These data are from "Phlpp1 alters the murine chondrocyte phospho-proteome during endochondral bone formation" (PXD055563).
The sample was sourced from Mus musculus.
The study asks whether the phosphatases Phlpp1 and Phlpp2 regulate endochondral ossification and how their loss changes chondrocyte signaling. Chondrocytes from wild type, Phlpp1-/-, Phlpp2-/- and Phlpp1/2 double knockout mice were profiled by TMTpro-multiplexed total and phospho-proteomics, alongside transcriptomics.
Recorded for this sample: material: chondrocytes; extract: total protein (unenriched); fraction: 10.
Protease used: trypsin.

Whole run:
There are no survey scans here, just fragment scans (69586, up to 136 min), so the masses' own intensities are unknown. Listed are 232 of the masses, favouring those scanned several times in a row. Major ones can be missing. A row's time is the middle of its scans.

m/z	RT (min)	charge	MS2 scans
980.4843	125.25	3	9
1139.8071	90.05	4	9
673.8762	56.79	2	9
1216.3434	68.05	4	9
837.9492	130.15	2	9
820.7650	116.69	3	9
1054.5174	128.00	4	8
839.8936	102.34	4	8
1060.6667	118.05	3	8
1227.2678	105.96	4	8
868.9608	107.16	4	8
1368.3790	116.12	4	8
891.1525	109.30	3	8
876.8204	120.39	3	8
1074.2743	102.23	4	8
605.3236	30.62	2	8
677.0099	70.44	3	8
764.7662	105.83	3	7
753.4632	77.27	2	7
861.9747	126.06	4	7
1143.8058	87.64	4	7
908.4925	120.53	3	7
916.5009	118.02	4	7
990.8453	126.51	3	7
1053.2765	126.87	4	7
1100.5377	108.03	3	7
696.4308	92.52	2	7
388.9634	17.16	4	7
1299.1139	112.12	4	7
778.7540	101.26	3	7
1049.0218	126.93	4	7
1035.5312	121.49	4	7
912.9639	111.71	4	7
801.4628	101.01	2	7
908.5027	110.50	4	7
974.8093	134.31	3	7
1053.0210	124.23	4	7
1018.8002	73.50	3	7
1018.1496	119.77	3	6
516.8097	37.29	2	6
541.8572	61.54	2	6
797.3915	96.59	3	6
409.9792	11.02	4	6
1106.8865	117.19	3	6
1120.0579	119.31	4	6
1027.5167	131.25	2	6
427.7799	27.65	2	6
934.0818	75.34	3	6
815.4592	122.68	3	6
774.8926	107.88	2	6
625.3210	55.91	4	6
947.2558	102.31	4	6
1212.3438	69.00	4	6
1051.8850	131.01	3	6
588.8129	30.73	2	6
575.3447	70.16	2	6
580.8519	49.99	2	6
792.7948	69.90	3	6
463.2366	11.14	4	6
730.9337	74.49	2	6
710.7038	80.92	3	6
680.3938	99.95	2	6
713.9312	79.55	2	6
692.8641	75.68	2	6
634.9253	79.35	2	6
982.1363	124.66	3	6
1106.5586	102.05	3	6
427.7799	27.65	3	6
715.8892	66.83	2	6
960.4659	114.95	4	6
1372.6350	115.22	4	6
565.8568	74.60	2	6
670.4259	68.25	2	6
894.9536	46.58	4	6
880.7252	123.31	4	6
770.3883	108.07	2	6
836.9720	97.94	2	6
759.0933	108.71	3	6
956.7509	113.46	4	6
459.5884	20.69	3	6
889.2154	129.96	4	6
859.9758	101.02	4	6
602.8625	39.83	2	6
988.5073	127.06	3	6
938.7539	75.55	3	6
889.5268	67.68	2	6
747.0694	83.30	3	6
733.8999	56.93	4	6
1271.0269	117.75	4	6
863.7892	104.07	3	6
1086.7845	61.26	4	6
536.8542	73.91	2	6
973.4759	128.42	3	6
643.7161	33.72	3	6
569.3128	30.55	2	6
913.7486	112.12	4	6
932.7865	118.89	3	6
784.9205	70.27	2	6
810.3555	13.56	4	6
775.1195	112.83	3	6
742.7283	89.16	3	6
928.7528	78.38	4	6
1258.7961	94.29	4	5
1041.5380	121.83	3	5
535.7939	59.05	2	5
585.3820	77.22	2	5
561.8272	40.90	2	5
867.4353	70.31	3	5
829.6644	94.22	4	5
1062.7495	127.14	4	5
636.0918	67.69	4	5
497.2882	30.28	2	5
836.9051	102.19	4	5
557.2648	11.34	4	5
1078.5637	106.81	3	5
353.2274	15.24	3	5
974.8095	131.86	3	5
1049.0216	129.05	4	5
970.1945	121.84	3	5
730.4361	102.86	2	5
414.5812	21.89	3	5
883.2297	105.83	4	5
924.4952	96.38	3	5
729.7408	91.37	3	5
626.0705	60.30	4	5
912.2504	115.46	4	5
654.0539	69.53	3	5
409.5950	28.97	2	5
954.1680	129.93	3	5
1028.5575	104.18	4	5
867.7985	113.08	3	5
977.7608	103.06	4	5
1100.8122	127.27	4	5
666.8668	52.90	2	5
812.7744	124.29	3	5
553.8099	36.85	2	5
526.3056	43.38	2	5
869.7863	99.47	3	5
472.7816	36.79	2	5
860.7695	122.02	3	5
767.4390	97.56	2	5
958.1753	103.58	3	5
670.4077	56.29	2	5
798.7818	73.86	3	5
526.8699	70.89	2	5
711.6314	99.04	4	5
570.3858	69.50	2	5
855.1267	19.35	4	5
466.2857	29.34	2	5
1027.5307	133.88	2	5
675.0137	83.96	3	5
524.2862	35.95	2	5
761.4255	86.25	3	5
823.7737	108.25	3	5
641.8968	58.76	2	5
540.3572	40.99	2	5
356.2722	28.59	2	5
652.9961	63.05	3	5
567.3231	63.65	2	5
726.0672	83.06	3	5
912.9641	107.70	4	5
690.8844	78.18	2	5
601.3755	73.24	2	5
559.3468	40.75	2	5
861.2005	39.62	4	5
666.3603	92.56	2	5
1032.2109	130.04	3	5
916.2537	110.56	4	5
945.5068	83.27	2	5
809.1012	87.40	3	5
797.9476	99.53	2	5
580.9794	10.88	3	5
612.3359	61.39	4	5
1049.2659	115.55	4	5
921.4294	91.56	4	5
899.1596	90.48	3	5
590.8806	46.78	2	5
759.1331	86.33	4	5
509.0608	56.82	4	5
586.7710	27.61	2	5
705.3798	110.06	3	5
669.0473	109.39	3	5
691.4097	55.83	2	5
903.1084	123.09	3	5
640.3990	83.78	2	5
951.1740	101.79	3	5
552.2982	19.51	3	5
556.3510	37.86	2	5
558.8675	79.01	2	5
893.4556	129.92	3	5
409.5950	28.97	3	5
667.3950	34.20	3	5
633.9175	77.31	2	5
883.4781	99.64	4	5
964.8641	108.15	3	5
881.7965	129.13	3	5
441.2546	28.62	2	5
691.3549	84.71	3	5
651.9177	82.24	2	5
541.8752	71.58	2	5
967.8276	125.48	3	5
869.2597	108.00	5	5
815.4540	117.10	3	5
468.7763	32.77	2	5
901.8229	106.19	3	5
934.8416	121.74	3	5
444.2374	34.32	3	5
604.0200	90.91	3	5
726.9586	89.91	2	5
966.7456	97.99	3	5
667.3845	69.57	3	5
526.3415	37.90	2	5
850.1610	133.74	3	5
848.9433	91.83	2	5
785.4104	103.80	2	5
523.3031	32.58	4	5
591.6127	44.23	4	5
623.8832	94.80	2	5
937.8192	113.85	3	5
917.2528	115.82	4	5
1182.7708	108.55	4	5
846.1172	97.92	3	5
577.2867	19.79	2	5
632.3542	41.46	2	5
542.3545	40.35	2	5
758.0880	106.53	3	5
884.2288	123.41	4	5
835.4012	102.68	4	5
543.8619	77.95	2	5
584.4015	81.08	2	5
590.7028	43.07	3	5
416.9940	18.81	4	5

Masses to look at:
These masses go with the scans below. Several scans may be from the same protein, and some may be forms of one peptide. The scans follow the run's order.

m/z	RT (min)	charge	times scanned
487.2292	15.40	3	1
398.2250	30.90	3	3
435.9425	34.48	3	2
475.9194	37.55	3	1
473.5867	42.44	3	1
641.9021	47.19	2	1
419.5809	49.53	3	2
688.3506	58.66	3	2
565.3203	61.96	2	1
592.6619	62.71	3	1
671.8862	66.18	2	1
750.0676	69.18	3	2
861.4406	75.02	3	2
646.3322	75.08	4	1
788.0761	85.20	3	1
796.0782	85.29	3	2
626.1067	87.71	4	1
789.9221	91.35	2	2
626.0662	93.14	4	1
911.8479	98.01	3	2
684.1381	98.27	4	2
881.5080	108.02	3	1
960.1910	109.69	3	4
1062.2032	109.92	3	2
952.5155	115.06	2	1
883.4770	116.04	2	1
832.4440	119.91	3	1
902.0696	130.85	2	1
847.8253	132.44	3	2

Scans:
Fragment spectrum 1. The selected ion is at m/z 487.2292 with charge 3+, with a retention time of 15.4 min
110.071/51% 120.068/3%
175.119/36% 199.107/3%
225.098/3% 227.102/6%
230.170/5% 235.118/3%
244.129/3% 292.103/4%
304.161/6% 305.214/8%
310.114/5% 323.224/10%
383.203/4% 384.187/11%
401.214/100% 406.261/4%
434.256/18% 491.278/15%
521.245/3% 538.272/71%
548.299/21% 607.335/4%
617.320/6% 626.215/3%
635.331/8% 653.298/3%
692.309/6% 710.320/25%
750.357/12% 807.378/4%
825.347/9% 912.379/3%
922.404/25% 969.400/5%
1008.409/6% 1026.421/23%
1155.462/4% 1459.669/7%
Ions assigned: {"175.119": "y1 +R", "304.161": "y2 +E", "401.214": "y3 +P", "538.272": "y4 +H", "653.298": "y5 +D", "710.320": "y6 +G", "825.347": "y7 +D", "912.379": "y8 +S", "969.400": "y9 +G", "1026.421": "y10 +G", "434.256": "b1 +[TMTpro]-E", "491.278": "b2 +G", "548.299": "b3 +G", "635.331": "b4 +S", "750.357": "b5 +D", "807.378": "b6 +G", "922.404": "b7 +D", "383.203": "y3-H2O", "384.187": "y3-NH3", "521.245": "y4-NH3", "692.309": "y6-H2O", "1008.409": "y10-H2O", "617.320": "b4-H2O", "406.261": "a1", "607.335": "a4", "1459.669": "prec", "199.107": "internal PE-CO", "227.102": "internal PE", "235.118": "internal HP", "310.114": "internal GDH", "110.071": "Imm-H", "305.214": "cleaved tag"}
Possible identities:
* [TMTpro]-EGGSDGDHPER (confident, 99%)
Protein: 17S U2 SnRNP complex component HTATSF1 (Htatsf1, Q8BGC0)

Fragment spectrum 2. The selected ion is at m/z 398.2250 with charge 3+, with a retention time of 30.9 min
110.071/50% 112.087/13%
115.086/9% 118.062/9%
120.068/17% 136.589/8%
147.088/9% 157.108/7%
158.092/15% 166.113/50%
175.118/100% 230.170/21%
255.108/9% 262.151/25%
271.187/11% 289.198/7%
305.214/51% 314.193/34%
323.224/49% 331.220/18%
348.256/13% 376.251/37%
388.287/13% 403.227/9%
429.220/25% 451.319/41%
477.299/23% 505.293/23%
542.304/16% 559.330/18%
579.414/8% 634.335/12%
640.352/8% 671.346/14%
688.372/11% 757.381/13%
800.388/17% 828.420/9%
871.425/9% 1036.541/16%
Ions assigned: {"175.118": "y1 +R", "331.220": "y2 +R", "166.113": "y2²⁺", "559.330": "y4 +LD", "688.372": "y5 +E", "376.251": "b1 +[TMTpro]-A", "505.293": "b2 +E", "634.335": "b3 +E", "157.108": "y1-H2O", "158.092": "y1-NH3", "314.193": "y2-NH3", "429.220": "y3-NH3", "542.304": "y4-NH3", "671.346": "y5-NH3", "800.388": "y6-NH3", "348.256": "a1", "477.299": "a2", "112.087": "Imm-R-NH3", "305.214": "cleaved tag"}
Possible identities:
* [TMTpro]-AEELDRR (confident, 98%)
Protein: Secretory carrier-associated membrane protein 3 (Scamp3, O35609)

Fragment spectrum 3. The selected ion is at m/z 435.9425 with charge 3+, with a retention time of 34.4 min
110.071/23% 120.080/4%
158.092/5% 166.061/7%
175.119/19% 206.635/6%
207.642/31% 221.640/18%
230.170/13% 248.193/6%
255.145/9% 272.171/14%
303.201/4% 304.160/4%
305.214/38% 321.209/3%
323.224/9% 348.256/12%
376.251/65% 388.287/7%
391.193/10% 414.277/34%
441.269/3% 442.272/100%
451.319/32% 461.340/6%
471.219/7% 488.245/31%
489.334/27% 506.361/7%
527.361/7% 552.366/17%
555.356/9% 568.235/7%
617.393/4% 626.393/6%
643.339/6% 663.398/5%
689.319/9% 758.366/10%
Ions assigned: {"451.319": "y1 +K[TMTpro]", "376.251": "b1 +[TMTpro]-A", "489.334": "b2 +I", "626.393": "b3 +H", "663.398": "y4-NH3", "348.256": "a1", "461.340": "a2", "110.071": "Imm-H", "305.214": "cleaved tag"}
Possible identities:
* [TMTpro]-AIHTGAK[TMTpro] (unlikely, 35%)
* another sequence or form (likely, 65%)
Protein: Myc-associated zinc finger protein (Maz, P56671) (or a close relative), if the peptide is right

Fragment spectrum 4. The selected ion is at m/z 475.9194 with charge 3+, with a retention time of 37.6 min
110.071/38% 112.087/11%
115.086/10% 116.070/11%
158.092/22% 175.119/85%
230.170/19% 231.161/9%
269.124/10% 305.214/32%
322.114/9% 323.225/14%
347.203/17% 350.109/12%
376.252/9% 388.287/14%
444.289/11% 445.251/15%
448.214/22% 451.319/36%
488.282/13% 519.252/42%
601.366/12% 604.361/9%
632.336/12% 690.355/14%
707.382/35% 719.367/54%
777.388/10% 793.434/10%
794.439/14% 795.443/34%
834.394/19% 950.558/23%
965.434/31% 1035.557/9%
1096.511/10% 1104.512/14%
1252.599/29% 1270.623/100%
Ions assigned: {"175.119": "y1 +R", "448.214": "y4 +GSE", "519.252": "y5 +A", "632.336": "y6 +I", "719.367": "y7 +S", "834.394": "y8 +D", "965.434": "y9 +M", "231.161": "b1²⁺ +[TMTpro]-R", "707.382": "b3 +MD", "1035.557": "b7", "158.092": "y1-NH3", "690.355": "b3-NH3", "777.388": "b4-NH3", "445.251": "b5-H2O²⁺", "112.087": "Imm-R-NH3", "305.214": "cleaved tag"}
Possible identities:
* [TMTpro]-RMDSIAGSER (confident, 99%)
Protein: 17S U2 SnRNP complex component HTATSF1 (Htatsf1, Q8BGC0)

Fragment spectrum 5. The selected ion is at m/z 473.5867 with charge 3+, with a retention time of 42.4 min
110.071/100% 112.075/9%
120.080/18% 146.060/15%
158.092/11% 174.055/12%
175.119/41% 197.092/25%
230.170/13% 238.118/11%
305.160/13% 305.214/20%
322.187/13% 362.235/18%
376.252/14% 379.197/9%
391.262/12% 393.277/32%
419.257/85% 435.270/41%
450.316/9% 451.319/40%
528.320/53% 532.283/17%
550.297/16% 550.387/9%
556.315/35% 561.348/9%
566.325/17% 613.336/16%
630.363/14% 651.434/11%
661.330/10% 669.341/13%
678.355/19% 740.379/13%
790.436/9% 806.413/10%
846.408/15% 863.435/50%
Ions assigned: {"175.119": "y1 +R", "322.187": "y2 +F", "435.270": "y3 +L", "550.297": "y4 +D", "678.355": "y5 +Q", "806.413": "y6 +Q", "863.435": "y7 +G", "362.235": "b1 +[TMTpro]-G", "419.257": "b2 +G", "556.315": "b3 +H", "613.336": "b4 +G", "158.092": "y1-NH3", "305.160": "y2-NH3", "532.283": "y4-H2O", "661.330": "y5-NH3", "846.408": "y7-NH3", "391.262": "a2", "528.320": "a3", "110.071": "Imm-H", "120.080": "Imm-F", "305.214": "cleaved tag"}
Possible identities:
* [TMTpro]-GGHGQQDLFR (confident, 99%)
Protein: TBC1 domain family member 10A (Tbc1d10a, P58802)

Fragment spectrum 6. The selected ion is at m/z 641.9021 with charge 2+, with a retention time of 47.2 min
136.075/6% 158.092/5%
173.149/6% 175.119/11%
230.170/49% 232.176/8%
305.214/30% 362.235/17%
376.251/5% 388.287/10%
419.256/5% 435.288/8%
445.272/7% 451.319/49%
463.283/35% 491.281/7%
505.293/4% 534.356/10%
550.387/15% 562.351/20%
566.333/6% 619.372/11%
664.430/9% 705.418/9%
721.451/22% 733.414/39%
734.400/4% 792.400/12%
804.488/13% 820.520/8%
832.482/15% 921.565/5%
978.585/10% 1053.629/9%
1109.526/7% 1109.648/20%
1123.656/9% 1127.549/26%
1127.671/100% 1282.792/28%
Ions assigned: {"451.319": "y1 +K[TMTpro]", "550.387": "y2 +V", "664.430": "y3 +N", "721.451": "y4 +G", "820.520": "y5 +V", "921.565": "y6 +T", "362.235": "b1 +[TMTpro]-G", "463.283": "b2 +T", "562.351": "b3 +V", "619.372": "b4 +G", "733.414": "b5 +N", "832.482": "b6 +V", "445.272": "b2-H2O", "435.288": "a2", "534.356": "a3", "705.418": "a5", "804.488": "a6", "1282.792": "prec", "305.214": "cleaved tag"}
Possible identities:
* [TMTpro]-GTVGNVK[TMTpro] (confident, 99%)
Protein: 17S U2 SnRNP complex component HTATSF1 (Htatsf1, Q8BGC0)

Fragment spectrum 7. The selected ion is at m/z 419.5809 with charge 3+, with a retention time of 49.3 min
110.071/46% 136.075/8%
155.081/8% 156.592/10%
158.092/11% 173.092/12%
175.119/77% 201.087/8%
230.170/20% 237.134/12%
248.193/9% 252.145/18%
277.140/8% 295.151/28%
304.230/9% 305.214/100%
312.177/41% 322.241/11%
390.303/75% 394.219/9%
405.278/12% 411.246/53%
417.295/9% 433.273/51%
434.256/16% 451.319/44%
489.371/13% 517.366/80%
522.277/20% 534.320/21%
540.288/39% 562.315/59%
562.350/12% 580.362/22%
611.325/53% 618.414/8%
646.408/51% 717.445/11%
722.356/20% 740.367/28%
Ions assigned: {"175.119": "y1 +R", "312.177": "y2 +H", "156.592": "y2²⁺", "411.246": "y3 +V", "540.288": "y4 +E", "611.325": "y5 +A", "740.367": "y6 +E", "517.366": "b2 +[TMTpro]-LV", "646.408": "b3 +E", "717.445": "b4 +A", "158.092": "y1-NH3", "295.151": "y2-NH3", "394.219": "y3-NH3", "522.277": "y4-H2O", "722.356": "y6-H2O", "390.303": "a1", "489.371": "a2", "618.414": "a3", "173.092": "internal EA-CO", "201.087": "internal EA", "237.134": "internal VH", "110.071": "Imm-H", "305.214": "cleaved tag"}
Possible identities:
* [TMTpro]-LVEAEVHR (confident, 99%)
Protein: 5'-AMP-activated protein kinase subunit gamma-1 (Prkag1, O54950)

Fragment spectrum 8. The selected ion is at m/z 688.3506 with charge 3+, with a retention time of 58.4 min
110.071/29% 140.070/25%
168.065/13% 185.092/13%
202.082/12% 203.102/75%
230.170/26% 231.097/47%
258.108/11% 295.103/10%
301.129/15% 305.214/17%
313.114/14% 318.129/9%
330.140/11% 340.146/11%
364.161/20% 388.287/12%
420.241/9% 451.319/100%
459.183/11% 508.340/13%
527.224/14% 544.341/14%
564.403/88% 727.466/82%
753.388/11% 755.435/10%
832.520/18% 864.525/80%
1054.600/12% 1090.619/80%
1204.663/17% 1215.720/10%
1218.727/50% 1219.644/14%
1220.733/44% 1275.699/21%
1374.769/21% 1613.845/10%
Ions assigned: {"451.319": "y1 +K[TMTpro]", "564.403": "y2 +I", "727.466": "y3 +Y", "864.525": "y4 +H", "1090.619": "y6 +PE", "1204.663": "y7 +N", "1275.699": "y8 +A", "1374.769": "y9 +V", "231.097": "b2 +TE", "318.129": "b3 +S", "1613.845": "y11-H2O", "203.102": "a2", "202.082": "internal SN", "258.108": "internal QE", "301.129": "internal HY", "330.140": "internal SNQ", "364.161": "internal PEH", "459.183": "internal ESNQ", "527.224": "internal PEHY", "110.071": "Imm-H", "305.214": "cleaved tag"}
Possible identities:
* TESNQEVANPEHYIK[TMTpro] (confident, 99%)
Protein: Eukaryotic translation initiation factor 4E (Eif4e, P63073)

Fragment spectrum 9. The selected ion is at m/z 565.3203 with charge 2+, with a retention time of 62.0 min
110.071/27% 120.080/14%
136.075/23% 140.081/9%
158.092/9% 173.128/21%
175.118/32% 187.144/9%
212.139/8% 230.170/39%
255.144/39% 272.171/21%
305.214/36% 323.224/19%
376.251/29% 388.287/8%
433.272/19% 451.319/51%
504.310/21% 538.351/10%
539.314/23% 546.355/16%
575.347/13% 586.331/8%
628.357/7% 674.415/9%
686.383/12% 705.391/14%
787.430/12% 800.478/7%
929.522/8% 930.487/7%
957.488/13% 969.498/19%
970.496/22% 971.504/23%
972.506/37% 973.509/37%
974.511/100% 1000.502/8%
Ions assigned: {"175.118": "y1 +R", "272.171": "y2 +P", "376.251": "b1 +[TMTpro]-A", "539.314": "b2 +Y", "686.383": "b3 +F", "787.430": "b4 +T", "158.092": "y1-NH3", "255.144": "y2-NH3", "120.080": "Imm-F", "136.075": "Imm-Y", "305.214": "cleaved tag"}
Possible identities:
* [TMTpro]-AYFTAPR (confident, 99%)
Protein: General transcription factor 3C polypeptide 2 (Gtf3c2, Q8BL74)

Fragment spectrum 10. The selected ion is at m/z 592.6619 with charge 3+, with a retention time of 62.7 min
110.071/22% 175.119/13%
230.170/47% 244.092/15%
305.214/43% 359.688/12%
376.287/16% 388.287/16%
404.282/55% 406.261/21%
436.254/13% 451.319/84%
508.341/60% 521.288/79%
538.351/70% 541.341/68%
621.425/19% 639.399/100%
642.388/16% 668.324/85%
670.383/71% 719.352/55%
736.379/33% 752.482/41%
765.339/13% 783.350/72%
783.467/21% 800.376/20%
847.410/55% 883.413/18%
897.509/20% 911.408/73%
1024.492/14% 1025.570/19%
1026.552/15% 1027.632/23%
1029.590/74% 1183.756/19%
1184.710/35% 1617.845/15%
Ions assigned: {"451.319": "y1 +K[TMTpro]", "538.351": "y2 +S", "639.399": "y3 +T", "752.482": "y4 +I", "406.261": "b1 +[TMTpro]-T", "521.288": "b2 +D", "668.324": "b3 +M[Oxidation]", "783.350": "b4 +D", "911.408": "b5 +Q", "1024.492": "b6 +I", "719.352": "b4-CH4SO", "765.339": "b4-H2O", "847.410": "b5-CH4SO", "883.413": "a5", "244.092": "internal DQ", "305.214": "cleaved tag"}
Possible identities:
* [TMTpro]-TDM[Oxidation]DQIITSK[TMTpro] (confident, 99%)
Protein: Protein Niban 2 (Niban2, Q8R1F1)
Likely also present: [TMTpro]-VHELNEEIGK[TMTpro], charge 3, m/z 592.68; its peaks: y2 508.341, b2 541.341, y3 621.425, b3 670.383, b4 783.467, b5 897.509, b6 1026.552

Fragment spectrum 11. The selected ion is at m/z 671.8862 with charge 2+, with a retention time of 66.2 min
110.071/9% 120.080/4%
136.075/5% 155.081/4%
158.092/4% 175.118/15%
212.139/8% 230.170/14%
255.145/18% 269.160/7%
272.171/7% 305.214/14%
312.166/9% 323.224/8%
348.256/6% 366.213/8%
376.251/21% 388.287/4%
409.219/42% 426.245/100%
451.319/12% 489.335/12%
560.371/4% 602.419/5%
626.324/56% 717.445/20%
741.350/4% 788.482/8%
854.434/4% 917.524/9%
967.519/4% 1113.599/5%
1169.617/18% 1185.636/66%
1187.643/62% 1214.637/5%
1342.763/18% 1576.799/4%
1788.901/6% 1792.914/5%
Ions assigned: {"175.118": "y1 +R", "272.171": "y2 +P", "426.245": "y4 +PG", "626.324": "y6 +AE", "741.350": "y7 +D", "854.434": "y8 +L", "967.519": "y9 +I", "376.251": "b1 +[TMTpro]-A", "489.335": "b2 +I", "602.419": "b3 +L", "717.445": "b4 +D", "788.482": "b5 +A", "917.524": "b6 +E", "158.092": "y1-NH3", "255.145": "y2-NH3", "312.166": "y3-NH3", "409.219": "y4-NH3", "348.256": "a1", "1342.763": "prec", "155.081": "internal PG", "305.214": "cleaved tag"}
Possible identities:
* [TMTpro]-AILDAEPGPR (confident, 99%)
Protein: TBC1 domain family member 10A (Tbc1d10a, P58802)

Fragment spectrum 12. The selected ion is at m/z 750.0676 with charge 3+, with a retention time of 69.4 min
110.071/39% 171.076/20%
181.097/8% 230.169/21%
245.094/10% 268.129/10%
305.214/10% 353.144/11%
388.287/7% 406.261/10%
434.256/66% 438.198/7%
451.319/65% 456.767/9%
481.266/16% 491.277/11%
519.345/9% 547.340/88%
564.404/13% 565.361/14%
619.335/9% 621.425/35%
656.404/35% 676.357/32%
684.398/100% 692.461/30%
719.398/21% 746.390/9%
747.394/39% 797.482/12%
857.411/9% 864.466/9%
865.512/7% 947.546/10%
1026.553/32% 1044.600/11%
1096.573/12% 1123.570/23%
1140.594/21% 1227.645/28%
Ions assigned: {"451.319": "y1 +K[TMTpro]", "564.404": "y2 +L", "621.425": "y3 +G", "692.461": "y4 +A", "434.256": "b1 +[TMTpro]-E", "547.340": "b2 +L", "684.398": "b3 +H", "797.482": "b4 +L", "1026.553": "b6 +ND", "1140.594": "b7 +N", "947.546": "y7-CH4SO", "1044.600": "y8-CH4SO", "1123.570": "b7-NH3", "406.261": "a1", "519.345": "a2", "656.404": "a3", "245.094": "internal PM[Oxidation]", "110.071": "Imm-H", "305.214": "cleaved tag"}
Possible identities:
* [TMTpro]-ELHLNDNPM[Oxidation]GDAGLK[TMTpro] (confident, 99%)
Protein: Ribonuclease inhibitor (Rnh1, Q91VI7)

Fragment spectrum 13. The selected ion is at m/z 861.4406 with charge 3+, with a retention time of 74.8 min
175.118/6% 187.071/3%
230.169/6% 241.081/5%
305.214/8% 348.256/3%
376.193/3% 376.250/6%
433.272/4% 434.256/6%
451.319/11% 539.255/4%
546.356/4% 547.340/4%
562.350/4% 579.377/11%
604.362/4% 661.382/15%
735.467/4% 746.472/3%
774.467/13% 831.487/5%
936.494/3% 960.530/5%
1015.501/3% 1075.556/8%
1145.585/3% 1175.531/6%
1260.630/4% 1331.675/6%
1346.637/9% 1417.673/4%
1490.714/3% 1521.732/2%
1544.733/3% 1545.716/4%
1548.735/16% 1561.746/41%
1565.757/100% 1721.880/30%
Ions assigned: {"451.319": "y1 +K[TMTpro]", "579.377": "y2 +Q", "735.467": "y4 +GV", "434.256": "b1 +[TMTpro]-E", "547.340": "b2 +L", "604.362": "b3 +G", "661.382": "b4 +G", "774.467": "b5 +L", "831.487": "b6 +G", "960.530": "b7 +E", "1075.556": "b8 +D", "1260.630": "b10 +AN", "1331.675": "b11 +A", "562.350": "y2-NH3", "1490.714": "y11-NH3", "746.472": "a5", "305.214": "cleaved tag"}
Possible identities:
* [TMTpro]-ELGGLGEDANAEEEEGVQK[TMTpro] (confident, 99%)
Protein: Protein canopy homolog 3 (Cnpy3, Q9DAU1)

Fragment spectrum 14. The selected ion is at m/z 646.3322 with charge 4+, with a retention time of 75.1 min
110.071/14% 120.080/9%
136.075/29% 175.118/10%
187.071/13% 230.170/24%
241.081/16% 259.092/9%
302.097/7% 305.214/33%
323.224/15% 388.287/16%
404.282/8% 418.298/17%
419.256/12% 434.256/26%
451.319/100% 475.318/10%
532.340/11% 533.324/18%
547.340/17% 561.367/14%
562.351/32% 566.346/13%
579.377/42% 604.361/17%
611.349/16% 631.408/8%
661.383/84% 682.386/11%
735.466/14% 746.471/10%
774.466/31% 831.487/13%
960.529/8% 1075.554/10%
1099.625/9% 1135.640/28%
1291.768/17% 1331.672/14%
Same neutral mass as scan 13, in a different charge state and at about the same time. Shared peaks include scan 13's b5, b6, b7, b8, b11, y1, y2 and y4.
Ions assigned: {"451.319": "y1 +K[TMTpro]", "579.377": "y2 +Q", "735.466": "y4 +GV", "434.256": "b1 +[TMTpro]-E", "547.340": "b2 +L", "604.361": "b3 +G", "661.383": "b4 +G", "774.466": "b5 +L", "831.487": "b6 +G", "960.529": "b7 +E", "1075.554": "b8 +D", "1331.672": "b11 +ANA", "561.367": "y2-H2O", "562.351": "y2-NH3", "746.471": "a5", "187.071": "internal GE", "241.081": "internal EE-H2O", "259.092": "internal EE", "302.097": "internal GED", "305.214": "cleaved tag"}
Possible identities:
* [TMTpro]-ELGGLGEDANAEEEEGVQK[TMTpro] (confident, 99%)
Protein: Protein canopy homolog 3 (Cnpy3, Q9DAU1)

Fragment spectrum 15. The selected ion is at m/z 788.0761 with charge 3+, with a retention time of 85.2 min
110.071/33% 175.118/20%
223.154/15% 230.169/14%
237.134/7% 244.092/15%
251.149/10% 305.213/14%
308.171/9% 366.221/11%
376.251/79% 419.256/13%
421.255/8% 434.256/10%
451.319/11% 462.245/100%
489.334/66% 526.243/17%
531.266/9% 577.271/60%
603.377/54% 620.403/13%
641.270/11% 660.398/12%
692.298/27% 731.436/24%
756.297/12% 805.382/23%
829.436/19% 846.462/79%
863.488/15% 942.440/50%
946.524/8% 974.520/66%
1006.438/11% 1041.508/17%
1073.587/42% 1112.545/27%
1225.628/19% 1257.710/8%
Ions assigned: {"175.118": "y1 +R", "526.243": "y4 +GFM[Oxidation]", "641.270": "y5 +N[Deamidated]", "756.297": "y6 +D", "1006.438": "y8 +HI", "376.251": "b1 +[TMTpro]-A", "489.334": "b2 +L", "603.377": "b3 +N", "731.436": "b4 +Q", "846.462": "b5 +D", "974.520": "b6 +Q", "1073.587": "b7 +V", "1257.710": "b9 +IA", "462.245": "y4-CH4SO", "577.271": "y5-CH4SO", "692.298": "y6-CH4SO", "805.382": "y7-CH4SO", "942.440": "y8-CH4SO", "1041.508": "y9-CH4SO", "1112.545": "y10-CH4SO", "1225.628": "y11-CH4SO", "829.436": "b5-NH3", "946.524": "a6", "223.154": "internal HI-CO", "237.134": "internal VH", "244.092": "internal QD", "251.149": "internal HI", "308.171": "internal AVH", "421.255": "internal IAVH", "110.071": "Imm-H", "305.213": "cleaved tag"}
Possible identities:
* [TMTpro]-ALNQDQVIAVHIDN[Deamidated]GFM[Oxidation]R (confident, 99%)
Protein: GMP synthase [glutamine-hydrolyzing] (Gmps, Q3THK7)

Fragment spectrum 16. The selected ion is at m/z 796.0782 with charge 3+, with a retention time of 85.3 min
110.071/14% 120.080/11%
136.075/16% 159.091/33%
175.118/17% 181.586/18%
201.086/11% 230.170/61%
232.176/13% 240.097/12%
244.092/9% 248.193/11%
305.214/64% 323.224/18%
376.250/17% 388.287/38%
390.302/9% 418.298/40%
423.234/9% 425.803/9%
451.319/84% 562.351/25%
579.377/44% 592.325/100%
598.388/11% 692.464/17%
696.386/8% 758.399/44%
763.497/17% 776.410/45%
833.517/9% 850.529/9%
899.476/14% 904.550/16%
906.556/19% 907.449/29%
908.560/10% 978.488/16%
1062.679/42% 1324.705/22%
Ions assigned: {"451.319": "y1 +K[TMTpro]", "579.377": "y2 +Q", "692.464": "y3 +I", "763.497": "y4 +A", "850.529": "y5 +S", "376.250": "b1 +[TMTpro]-A", "592.325": "b3 +TD", "776.410": "b5 +PS", "907.449": "b6 +M", "978.488": "b7 +A", "562.351": "y2-NH3", "758.399": "b5-H2O", "201.086": "internal AE", "244.092": "internal QD", "159.091": "Imm-W", "305.214": "cleaved tag"}
Possible identities:
* [TMTpro]-ATDPSMAEQDWSAIQK[TMTpro] (confident, 99%)
Protein: ADP-ribosylation factor-binding protein GGA2 (Gga2, Q6P5E6)

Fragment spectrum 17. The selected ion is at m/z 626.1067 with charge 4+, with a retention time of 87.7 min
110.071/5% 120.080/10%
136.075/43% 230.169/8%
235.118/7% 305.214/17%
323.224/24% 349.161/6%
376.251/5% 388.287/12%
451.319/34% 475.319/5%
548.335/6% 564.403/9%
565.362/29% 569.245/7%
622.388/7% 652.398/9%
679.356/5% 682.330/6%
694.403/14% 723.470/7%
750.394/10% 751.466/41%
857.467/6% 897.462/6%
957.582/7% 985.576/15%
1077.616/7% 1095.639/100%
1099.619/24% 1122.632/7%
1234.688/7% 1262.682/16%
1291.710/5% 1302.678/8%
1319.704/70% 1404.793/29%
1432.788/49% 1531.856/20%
Ions assigned: {"451.319": "y1 +K[TMTpro]", "565.362": "y2 +N", "694.403": "y3 +E", "857.467": "y4 +Y", "652.398": "b3 +[TMTpro]-FSL", "751.466": "b4 +V", "985.576": "b6 +PH", "1099.619": "b7 +N", "1262.682": "b8 +Y", "1319.704": "b9 +G", "1432.788": "b10 +L", "1531.856": "b11 +V", "548.335": "y2-NH3", "1302.678": "b9-NH3", "723.470": "a4", "957.582": "a6", "1234.688": "a8", "1291.710": "a9", "1404.793": "a10", "235.118": "internal PH", "349.161": "internal PHN", "569.245": "internal PHNYG", "682.330": "internal PHNYGL", "110.071": "Imm-H", "120.080": "Imm-F", "136.075": "Imm-Y", "305.214": "cleaved tag"}
Possible identities:
* [TMTpro]-FSLVPHNYGLVLYENK[TMTpro] (confident, 99%)
Protein: Protein Niban 2 (Niban2, Q8R1F1)

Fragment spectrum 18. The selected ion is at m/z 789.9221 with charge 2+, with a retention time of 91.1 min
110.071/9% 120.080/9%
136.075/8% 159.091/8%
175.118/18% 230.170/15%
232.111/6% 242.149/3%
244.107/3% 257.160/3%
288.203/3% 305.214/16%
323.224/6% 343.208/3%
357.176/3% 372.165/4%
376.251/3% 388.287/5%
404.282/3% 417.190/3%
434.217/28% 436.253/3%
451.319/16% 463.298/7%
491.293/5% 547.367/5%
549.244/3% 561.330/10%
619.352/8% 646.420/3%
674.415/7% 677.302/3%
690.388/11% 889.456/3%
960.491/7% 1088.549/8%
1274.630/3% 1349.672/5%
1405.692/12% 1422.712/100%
Ions assigned: {"175.118": "y1 +R", "434.217": "y3 +C[Carbamidomethyl]V", "549.244": "y4 +D", "677.302": "y5 +Q", "889.456": "y7 +VL", "960.491": "y8 +A", "1088.549": "y9 +Q", "491.293": "b1 +[TMTpro]-W", "619.352": "b2 +Q", "690.388": "b3 +A", "257.160": "y2-NH3", "417.190": "y3-NH3", "463.298": "a1", "357.176": "internal LQD", "159.091": "Imm-W", "305.214": "cleaved tag"}
Possible identities:
* [TMTpro]-WQAVLQDC[Carbamidomethyl]VR (confident, 99%)
Protein: Protein Niban 2 (Niban2, Q8R1F1)

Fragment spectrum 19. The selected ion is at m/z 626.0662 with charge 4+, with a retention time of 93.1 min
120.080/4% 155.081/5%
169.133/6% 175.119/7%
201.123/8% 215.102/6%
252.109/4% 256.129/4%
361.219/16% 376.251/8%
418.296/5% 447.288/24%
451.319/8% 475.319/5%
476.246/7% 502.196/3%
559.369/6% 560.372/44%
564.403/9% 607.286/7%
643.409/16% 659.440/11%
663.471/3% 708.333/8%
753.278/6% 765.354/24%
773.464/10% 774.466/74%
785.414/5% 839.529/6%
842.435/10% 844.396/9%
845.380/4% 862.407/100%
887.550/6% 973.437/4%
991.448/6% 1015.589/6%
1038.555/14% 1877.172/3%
Ions assigned: {"451.319": "y1 +K[TMTpro]", "564.403": "y2 +L", "663.471": "y3 +V", "252.109": "b2 +NH", "753.278": "b6", "120.080": "Imm-F"}
Possible identities:
* NHQEEDLTEFLC[Carbamidomethyl]ANHVLK[TMTpro] (probable, 85%)
* another sequence or form (unlikely, 15%)
Protein: Protein canopy homolog 3 (Cnpy3, Q9DAU1)

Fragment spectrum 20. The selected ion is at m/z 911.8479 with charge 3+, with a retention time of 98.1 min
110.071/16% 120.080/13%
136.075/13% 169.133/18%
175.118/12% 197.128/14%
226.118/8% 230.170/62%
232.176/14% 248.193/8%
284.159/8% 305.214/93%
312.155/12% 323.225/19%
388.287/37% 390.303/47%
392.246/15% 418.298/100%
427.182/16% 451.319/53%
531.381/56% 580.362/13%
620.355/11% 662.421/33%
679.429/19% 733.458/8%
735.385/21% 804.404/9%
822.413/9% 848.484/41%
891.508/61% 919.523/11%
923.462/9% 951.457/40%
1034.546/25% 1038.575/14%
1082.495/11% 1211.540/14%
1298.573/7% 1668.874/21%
Ions assigned: {"451.319": "y1 +K[TMTpro]", "580.362": "y2 +E", "679.429": "y3 +V", "891.508": "y5 +PD", "1038.575": "y6 +F", "418.298": "b1 +[TMTpro]-I", "531.381": "b2 +L", "662.421": "b3 +M", "733.458": "b4 +A", "848.484": "b5 +D", "919.523": "b6 +A", "1034.546": "b7 +D", "390.303": "a1", "312.155": "internal PDV", "120.080": "Imm-F", "305.214": "cleaved tag"}
Possible identities:
* [TMTpro]-ILMADADGATK[TMTpro]FPDVEK[TMTpro] (confident, 99%)
Protein: Dolichyl-phosphate beta-glucosyltransferase (Alg5, Q9DB25)

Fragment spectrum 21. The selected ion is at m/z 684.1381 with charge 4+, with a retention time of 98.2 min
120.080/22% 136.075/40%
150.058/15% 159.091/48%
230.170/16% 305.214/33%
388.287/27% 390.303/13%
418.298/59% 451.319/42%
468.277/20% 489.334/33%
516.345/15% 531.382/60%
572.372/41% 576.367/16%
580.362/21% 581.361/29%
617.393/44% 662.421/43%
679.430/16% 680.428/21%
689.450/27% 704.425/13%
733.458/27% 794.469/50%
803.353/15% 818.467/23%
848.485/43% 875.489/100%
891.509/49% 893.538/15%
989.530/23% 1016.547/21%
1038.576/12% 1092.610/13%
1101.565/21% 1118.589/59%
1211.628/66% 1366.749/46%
The same neutral mass as scan 20, in a different charge state and at about the same time. Shared peaks include scan 20's b3, b4, b5, y1, y2, y3, y5 and y6.
Ions assigned: {"451.319": "y1 +K[TMTpro]", "580.362": "y2 +E", "679.430": "y3 +V", "891.509": "y5 +PD", "1038.576": "y6 +F", "418.298": "b1 +[TMTpro]-I", "531.382": "b2 +L", "662.421": "b3 +M", "733.458": "b4 +A", "848.485": "b5 +D", "1016.547": "b7-H2O", "390.303": "a1", "120.080": "Imm-F", "305.214": "cleaved tag"}
Possible identities:
* [TMTpro]-ILMADADGATK[TMTpro]FPDVEK[TMTpro] (confident, 99%)
Protein: Dolichyl-phosphate beta-glucosyltransferase (Alg5, Q9DB25)

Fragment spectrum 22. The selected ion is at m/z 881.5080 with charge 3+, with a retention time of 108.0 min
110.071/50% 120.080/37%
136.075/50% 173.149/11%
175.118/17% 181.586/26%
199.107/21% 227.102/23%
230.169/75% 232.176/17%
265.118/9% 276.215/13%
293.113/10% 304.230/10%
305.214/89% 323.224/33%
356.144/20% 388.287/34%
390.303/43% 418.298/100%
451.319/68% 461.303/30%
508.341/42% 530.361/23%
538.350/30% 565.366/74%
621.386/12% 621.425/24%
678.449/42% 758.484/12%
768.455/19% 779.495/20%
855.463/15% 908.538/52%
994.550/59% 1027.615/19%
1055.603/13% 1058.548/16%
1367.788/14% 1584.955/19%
Ions assigned: {"451.319": "y1 +K[TMTpro]", "538.350": "y2 +S", "1058.548": "y6", "418.298": "b1 +[TMTpro]-L", "565.366": "b2 +F", "678.449": "b3 +I", "779.495": "b4 +T", "908.538": "b5 +E", "1055.603": "b6 +F", "1584.955": "b8 +PK[TMTpro]", "621.386": "y3-CH4SO", "768.455": "y4-CH4SO", "994.550": "y6-CH4SO", "390.303": "a1", "1027.615": "a6", "120.080": "Imm-F", "305.214": "cleaved tag"}
Possible identities:
* [TMTpro]-LFITEFPK[TMTpro]PEFM[Oxidation]SK[TMTpro] (confident, 99%)
Protein: 5'-AMP-activated protein kinase subunit gamma-1 (Prkag1, O54950)

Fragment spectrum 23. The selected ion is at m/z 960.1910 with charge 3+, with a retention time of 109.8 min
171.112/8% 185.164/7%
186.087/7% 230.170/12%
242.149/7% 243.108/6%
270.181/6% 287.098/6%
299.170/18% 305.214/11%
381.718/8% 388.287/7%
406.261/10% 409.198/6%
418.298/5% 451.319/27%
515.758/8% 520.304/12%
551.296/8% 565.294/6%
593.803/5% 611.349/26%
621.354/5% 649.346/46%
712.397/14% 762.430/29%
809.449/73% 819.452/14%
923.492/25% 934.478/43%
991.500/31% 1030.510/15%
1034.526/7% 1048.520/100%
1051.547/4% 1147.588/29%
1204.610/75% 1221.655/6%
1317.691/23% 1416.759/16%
Ions assigned: {"451.319": "y1 +K[TMTpro]", "611.349": "y2 +C[Carbamidomethyl]", "712.397": "y3 +T", "809.449": "y4 +P", "923.492": "y5 +N", "1051.547": "y6 +Q", "1221.655": "y8 +GL", "406.261": "b1 +[TMTpro]-T", "520.304": "b2 +N", "649.346": "b3 +E", "762.430": "b4 +L", "819.452": "b5 +G", "934.478": "b6 +D", "991.500": "b7 +G", "1048.520": "b8 +G", "1147.588": "b9 +V", "1204.610": "b10 +G", "1317.691": "b11 +L", "1416.759": "b12 +V", "1034.526": "y6-NH3", "1030.510": "b8-H2O", "621.354": "a3", "171.112": "internal LG", "186.087": "internal QG", "242.149": "internal LQ", "243.108": "internal QN", "270.181": "internal VGL", "287.098": "internal GDGG", "299.170": "internal LQG", "305.214": "cleaved tag"}
Possible identities:
* [TMTpro]-TNELGDGGVGLVLQGLQNPTC[Carbamidomethyl]K[TMTpro] (confident, 99%)
Protein: Ribonuclease inhibitor (Rnh1, Q91VI7)

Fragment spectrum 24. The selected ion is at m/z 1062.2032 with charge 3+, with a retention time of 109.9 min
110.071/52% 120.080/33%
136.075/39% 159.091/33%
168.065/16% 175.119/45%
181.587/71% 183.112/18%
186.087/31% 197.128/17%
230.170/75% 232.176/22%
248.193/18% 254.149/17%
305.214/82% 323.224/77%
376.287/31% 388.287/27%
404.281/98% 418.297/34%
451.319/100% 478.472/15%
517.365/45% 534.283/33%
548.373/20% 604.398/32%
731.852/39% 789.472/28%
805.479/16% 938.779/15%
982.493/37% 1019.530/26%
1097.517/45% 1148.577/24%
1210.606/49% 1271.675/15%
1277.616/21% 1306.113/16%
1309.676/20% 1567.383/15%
Ions assigned: {"175.119": "y1 +R", "982.493": "y9", "1097.517": "y10 +D", "1210.606": "y11 +L", "1309.676": "y12 +V", "404.281": "b1 +[TMTpro]-V", "517.365": "b2 +L", "604.398": "b3 +S", "789.472": "b5 +GQ", "1019.530": "b7 +DD", "1148.577": "b8 +E", "1277.616": "b9 +E", "376.287": "a1", "120.080": "Imm-F", "305.214": "cleaved tag"}
Possible identities:
* [TMTpro]-VLSGQDDEEQGLTAQVLDASSLSFNTR (probable, 90%)
Protein: Vesicle transport protein SFT2A (Sft2d1, Q5SSN7)

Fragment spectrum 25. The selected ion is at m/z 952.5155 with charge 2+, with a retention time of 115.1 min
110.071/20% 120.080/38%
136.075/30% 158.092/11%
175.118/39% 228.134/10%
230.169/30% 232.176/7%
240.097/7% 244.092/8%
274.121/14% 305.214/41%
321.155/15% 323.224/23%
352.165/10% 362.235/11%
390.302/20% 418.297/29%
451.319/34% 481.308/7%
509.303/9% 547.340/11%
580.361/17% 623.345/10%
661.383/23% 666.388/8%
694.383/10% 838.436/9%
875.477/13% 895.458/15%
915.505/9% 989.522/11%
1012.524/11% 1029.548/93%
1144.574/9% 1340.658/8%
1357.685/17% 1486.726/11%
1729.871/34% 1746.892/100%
Ions assigned: {"175.118": "y1 +R", "915.505": "y7", "1029.548": "y8 +N", "1144.574": "y9 +D", "1357.685": "y11 +NV", "1486.726": "y12 +E", "418.297": "b1 +[TMTpro]-I", "547.340": "b2 +E", "661.383": "b3 +N", "875.477": "b5 +VD", "989.522": "b6 +N", "158.092": "y1-NH3", "321.155": "y2-NH3", "1012.524": "y8-NH3", "1340.658": "y11-NH3", "390.302": "a1", "228.134": "internal NL", "244.092": "internal EN", "352.165": "internal GFF", "120.080": "Imm-F", "136.075": "Imm-Y", "305.214": "cleaved tag"}
Possible identities:
* [TMTpro]-IENVDNLGFFIYR (confident, 99%)
Protein: Integral membrane protein 2B (Itm2b, O89051)

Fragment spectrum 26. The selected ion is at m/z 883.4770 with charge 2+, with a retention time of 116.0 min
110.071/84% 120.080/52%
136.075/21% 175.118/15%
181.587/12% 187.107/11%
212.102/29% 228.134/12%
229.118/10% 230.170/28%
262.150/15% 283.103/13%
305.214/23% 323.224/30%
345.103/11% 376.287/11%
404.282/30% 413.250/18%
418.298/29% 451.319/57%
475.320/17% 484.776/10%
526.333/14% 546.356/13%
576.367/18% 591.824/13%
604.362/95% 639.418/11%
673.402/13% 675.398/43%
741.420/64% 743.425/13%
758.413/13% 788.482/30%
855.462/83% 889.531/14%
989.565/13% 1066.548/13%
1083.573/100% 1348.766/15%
Ions assigned: nothing assigned
Possible identities: no reliable match

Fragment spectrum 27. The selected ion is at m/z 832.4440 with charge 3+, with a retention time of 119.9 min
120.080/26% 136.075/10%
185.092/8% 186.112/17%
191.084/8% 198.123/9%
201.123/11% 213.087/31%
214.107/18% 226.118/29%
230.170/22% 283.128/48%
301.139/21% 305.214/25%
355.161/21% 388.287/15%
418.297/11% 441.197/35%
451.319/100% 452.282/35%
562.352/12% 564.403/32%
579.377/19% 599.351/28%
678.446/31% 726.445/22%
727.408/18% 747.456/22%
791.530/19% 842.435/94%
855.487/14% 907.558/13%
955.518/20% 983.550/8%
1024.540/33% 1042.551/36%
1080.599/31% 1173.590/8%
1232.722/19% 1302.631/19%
Ions assigned: {"451.319": "y1 +K[TMTpro]", "579.377": "y2 +Q", "726.445": "y3 +F", "855.487": "y4 +E", "983.550": "y5 +Q", "1080.599": "y6 +P", "452.282": "b1 +[TMTpro]-F", "599.351": "b2 +F", "727.408": "b3 +Q", "842.435": "b4 +D", "955.518": "b5 +I", "1042.551": "b6 +S", "1173.590": "b7 +M", "1302.631": "b8 +E", "562.352": "y2-NH3", "1024.540": "b6-H2O", "198.123": "internal PQ-CO", "201.123": "internal IS", "226.118": "internal PQ", "355.161": "internal PQE", "120.080": "Imm-F", "305.214": "cleaved tag"}
Possible identities:
* [TMTpro]-FFQDISMEIPQEFQK[TMTpro] (confident, 99%)
Protein: Secretory carrier-associated membrane protein 3 (Scamp3, O35609)

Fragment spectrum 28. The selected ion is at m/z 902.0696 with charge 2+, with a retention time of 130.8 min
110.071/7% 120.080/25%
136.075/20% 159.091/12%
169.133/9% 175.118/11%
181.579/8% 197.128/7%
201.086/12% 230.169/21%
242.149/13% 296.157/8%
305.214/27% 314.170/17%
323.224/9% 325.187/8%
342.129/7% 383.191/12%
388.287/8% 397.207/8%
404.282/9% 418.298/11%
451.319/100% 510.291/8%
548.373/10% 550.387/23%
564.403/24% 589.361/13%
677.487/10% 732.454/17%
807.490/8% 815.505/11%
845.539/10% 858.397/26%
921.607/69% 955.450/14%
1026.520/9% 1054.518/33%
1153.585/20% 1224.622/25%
Ions assigned: {"451.319": "y1 +K[TMTpro]", "564.403": "y2 +L", "677.487": "y3 +L", "921.607": "y5 +PF", "201.086": "b2 +EA", "314.170": "b3 +L", "296.157": "b3-H2O", "120.080": "Imm-F", "305.214": "cleaved tag"}
Possible identities:
* EALLQITIPFLLK[TMTpro] (confident, 99%)
Protein: Protein Niban 2 (Niban2, Q8R1F1)

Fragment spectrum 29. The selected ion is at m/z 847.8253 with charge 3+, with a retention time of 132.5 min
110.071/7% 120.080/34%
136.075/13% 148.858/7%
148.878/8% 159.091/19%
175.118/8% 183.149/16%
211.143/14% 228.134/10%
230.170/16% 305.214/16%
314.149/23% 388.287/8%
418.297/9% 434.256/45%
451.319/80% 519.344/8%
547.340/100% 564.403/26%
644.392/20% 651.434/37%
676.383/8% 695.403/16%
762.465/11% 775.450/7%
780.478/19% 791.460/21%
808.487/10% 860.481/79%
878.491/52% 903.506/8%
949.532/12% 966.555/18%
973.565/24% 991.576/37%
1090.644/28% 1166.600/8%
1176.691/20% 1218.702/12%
Ions assigned: {"451.319": "y1 +K[TMTpro]", "564.403": "y2 +L", "651.434": "y3 +S", "780.478": "y4 +E", "966.555": "y5 +W", "1176.691": "y7 +PL", "949.532": "y13²⁺", "434.256": "b1 +[TMTpro]-E", "547.340": "b2 +I", "644.392": "b3 +P", "791.460": "b4 +F", "878.491": "b5 +S", "991.576": "b6 +L", "1090.644": "b7 +V", "1218.702": "b8 +Q", "762.465": "y4-H2O", "860.481": "b5-H2O", "973.565": "b6-H2O", "519.344": "a2", "183.149": "internal IP-CO", "211.143": "internal IP", "228.134": "internal VQ", "120.080": "Imm-F", "159.091": "Imm-W", "305.214": "cleaved tag"}
Possible identities:
* [TMTpro]-EIPFSLVQFPLWESLK[TMTpro] (confident, 99%)
Protein: Mitochondrial S-adenosylmethionine carrier protein (Slc25a26, Q5U680)

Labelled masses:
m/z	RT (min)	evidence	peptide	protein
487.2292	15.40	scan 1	[TMTpro]-EGGSDGDHPER	Htatsf1
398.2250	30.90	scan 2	[TMTpro]-AEELDRR	Scamp3
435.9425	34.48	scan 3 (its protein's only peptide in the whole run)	[TMTpro]-AIHTGAK[TMTpro] (only a guess)	Maz (or a close relative), if the peptide is right (rests on one peptide)
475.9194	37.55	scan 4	[TMTpro]-RMDSIAGSER	Htatsf1
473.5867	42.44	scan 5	[TMTpro]-GGHGQQDLFR	Tbc1d10a
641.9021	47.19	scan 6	[TMTpro]-GTVGNVK[TMTpro]	Htatsf1
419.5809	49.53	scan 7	[TMTpro]-LVEAEVHR	Prkag1
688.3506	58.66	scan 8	TESNQEVANPEHYIK[TMTpro]	Eif4e
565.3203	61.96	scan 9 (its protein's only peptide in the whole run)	[TMTpro]-AYFTAPR	Gtf3c2 (rests on one peptide)
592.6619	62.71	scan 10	[TMTpro]-TDM[Oxidation]DQIITSK[TMTpro]	Niban2
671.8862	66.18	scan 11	[TMTpro]-AILDAEPGPR	Tbc1d10a
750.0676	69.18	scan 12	[TMTpro]-ELHLNDNPM[Oxidation]GDAGLK[TMTpro]	Rnh1
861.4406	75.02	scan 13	[TMTpro]-ELGGLGEDANAEEEEGVQK[TMTpro]	Cnpy3
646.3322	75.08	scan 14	[TMTpro]-ELGGLGEDANAEEEEGVQK[TMTpro]	Cnpy3
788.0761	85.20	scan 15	[TMTpro]-ALNQDQVIAVHIDN[Deamidated]GFM[Oxidation]R	Gmps
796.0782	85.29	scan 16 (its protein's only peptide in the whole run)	[TMTpro]-ATDPSMAEQDWSAIQK[TMTpro]	Gga2 (rests on one peptide)
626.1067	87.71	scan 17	[TMTpro]-FSLVPHNYGLVLYENK[TMTpro]	Niban2
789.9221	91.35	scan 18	[TMTpro]-WQAVLQDC[Carbamidomethyl]VR	Niban2
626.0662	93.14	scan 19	NHQEEDLTEFLC[Carbamidomethyl]ANHVLK[TMTpro]	Cnpy3
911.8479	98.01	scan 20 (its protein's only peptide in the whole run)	[TMTpro]-ILMADADGATK[TMTpro]FPDVEK[TMTpro]	Alg5 (rests on one peptide)
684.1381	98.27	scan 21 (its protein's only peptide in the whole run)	[TMTpro]-ILMADADGATK[TMTpro]FPDVEK[TMTpro]	Alg5 (rests on one peptide)
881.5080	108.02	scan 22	[TMTpro]-LFITEFPK[TMTpro]PEFM[Oxidation]SK[TMTpro]	Prkag1
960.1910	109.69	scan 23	[TMTpro]-TNELGDGGVGLVLQGLQNPTC[Carbamidomethyl]K[TMTpro]	Rnh1
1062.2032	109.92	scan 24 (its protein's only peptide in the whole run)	[TMTpro]-VLSGQDDEEQGLTAQVLDASSLSFNTR	Sft2d1 (rests on one peptide)
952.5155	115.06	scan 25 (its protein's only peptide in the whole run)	[TMTpro]-IENVDNLGFFIYR	Itm2b (rests on one peptide)
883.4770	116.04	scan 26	not assigned	-
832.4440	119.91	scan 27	[TMTpro]-FFQDISMEIPQEFQK[TMTpro]	Scamp3
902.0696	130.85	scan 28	EALLQITIPFLLK[TMTpro]	Niban2
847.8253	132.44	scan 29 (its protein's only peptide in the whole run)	[TMTpro]-EIPFSLVQFPLWESLK[TMTpro]	Slc25a26 (rests on one peptide)

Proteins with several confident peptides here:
- Scans 1, 4 and 6: 3 peptides of 17S U2 SnRNP complex component HTATSF1 (Htatsf1, Q8BGC0). These scans cover residues 385-394, 452-462 and 728-734 of its 757 residues.
- Scans 2 and 27: 2 peptides of Secretory carrier-associated membrane protein 3 (Scamp3, O35609). These scans cover residues 112-118 and 150-164 of its 349 residues.
- Scans 5 and 11: 2 peptides of TBC1 domain family member 10A (Tbc1d10a, P58802). These scans cover residues 172-181 and 392-401 of its 500 residues.
- Scans 7 and 22: 2 peptides of 5'-AMP-activated protein kinase subunit gamma-1 (Prkag1, O54950). These scans cover residues 177-190 and 291-298 of its 330 residues.
- Scans 10, 17, 18 and 28: 4 peptides of Protein Niban 2 (Niban2, Q8R1F1). These scans cover residues 89-104, 183-192, 307-316 and 494-506 of its 749 residues.
- Scans 12 and 23: 2 peptides of Ribonuclease inhibitor (Rnh1, Q91VI7). These scans cover residues 60-81 and 112-126 of its 456 residues.
- Scans 13, 14 and 19: 2 peptides of Protein canopy homolog 3 (Cnpy3, Q9DAU1). These scans cover residues 183-200 and 246-264 of its 276 residues.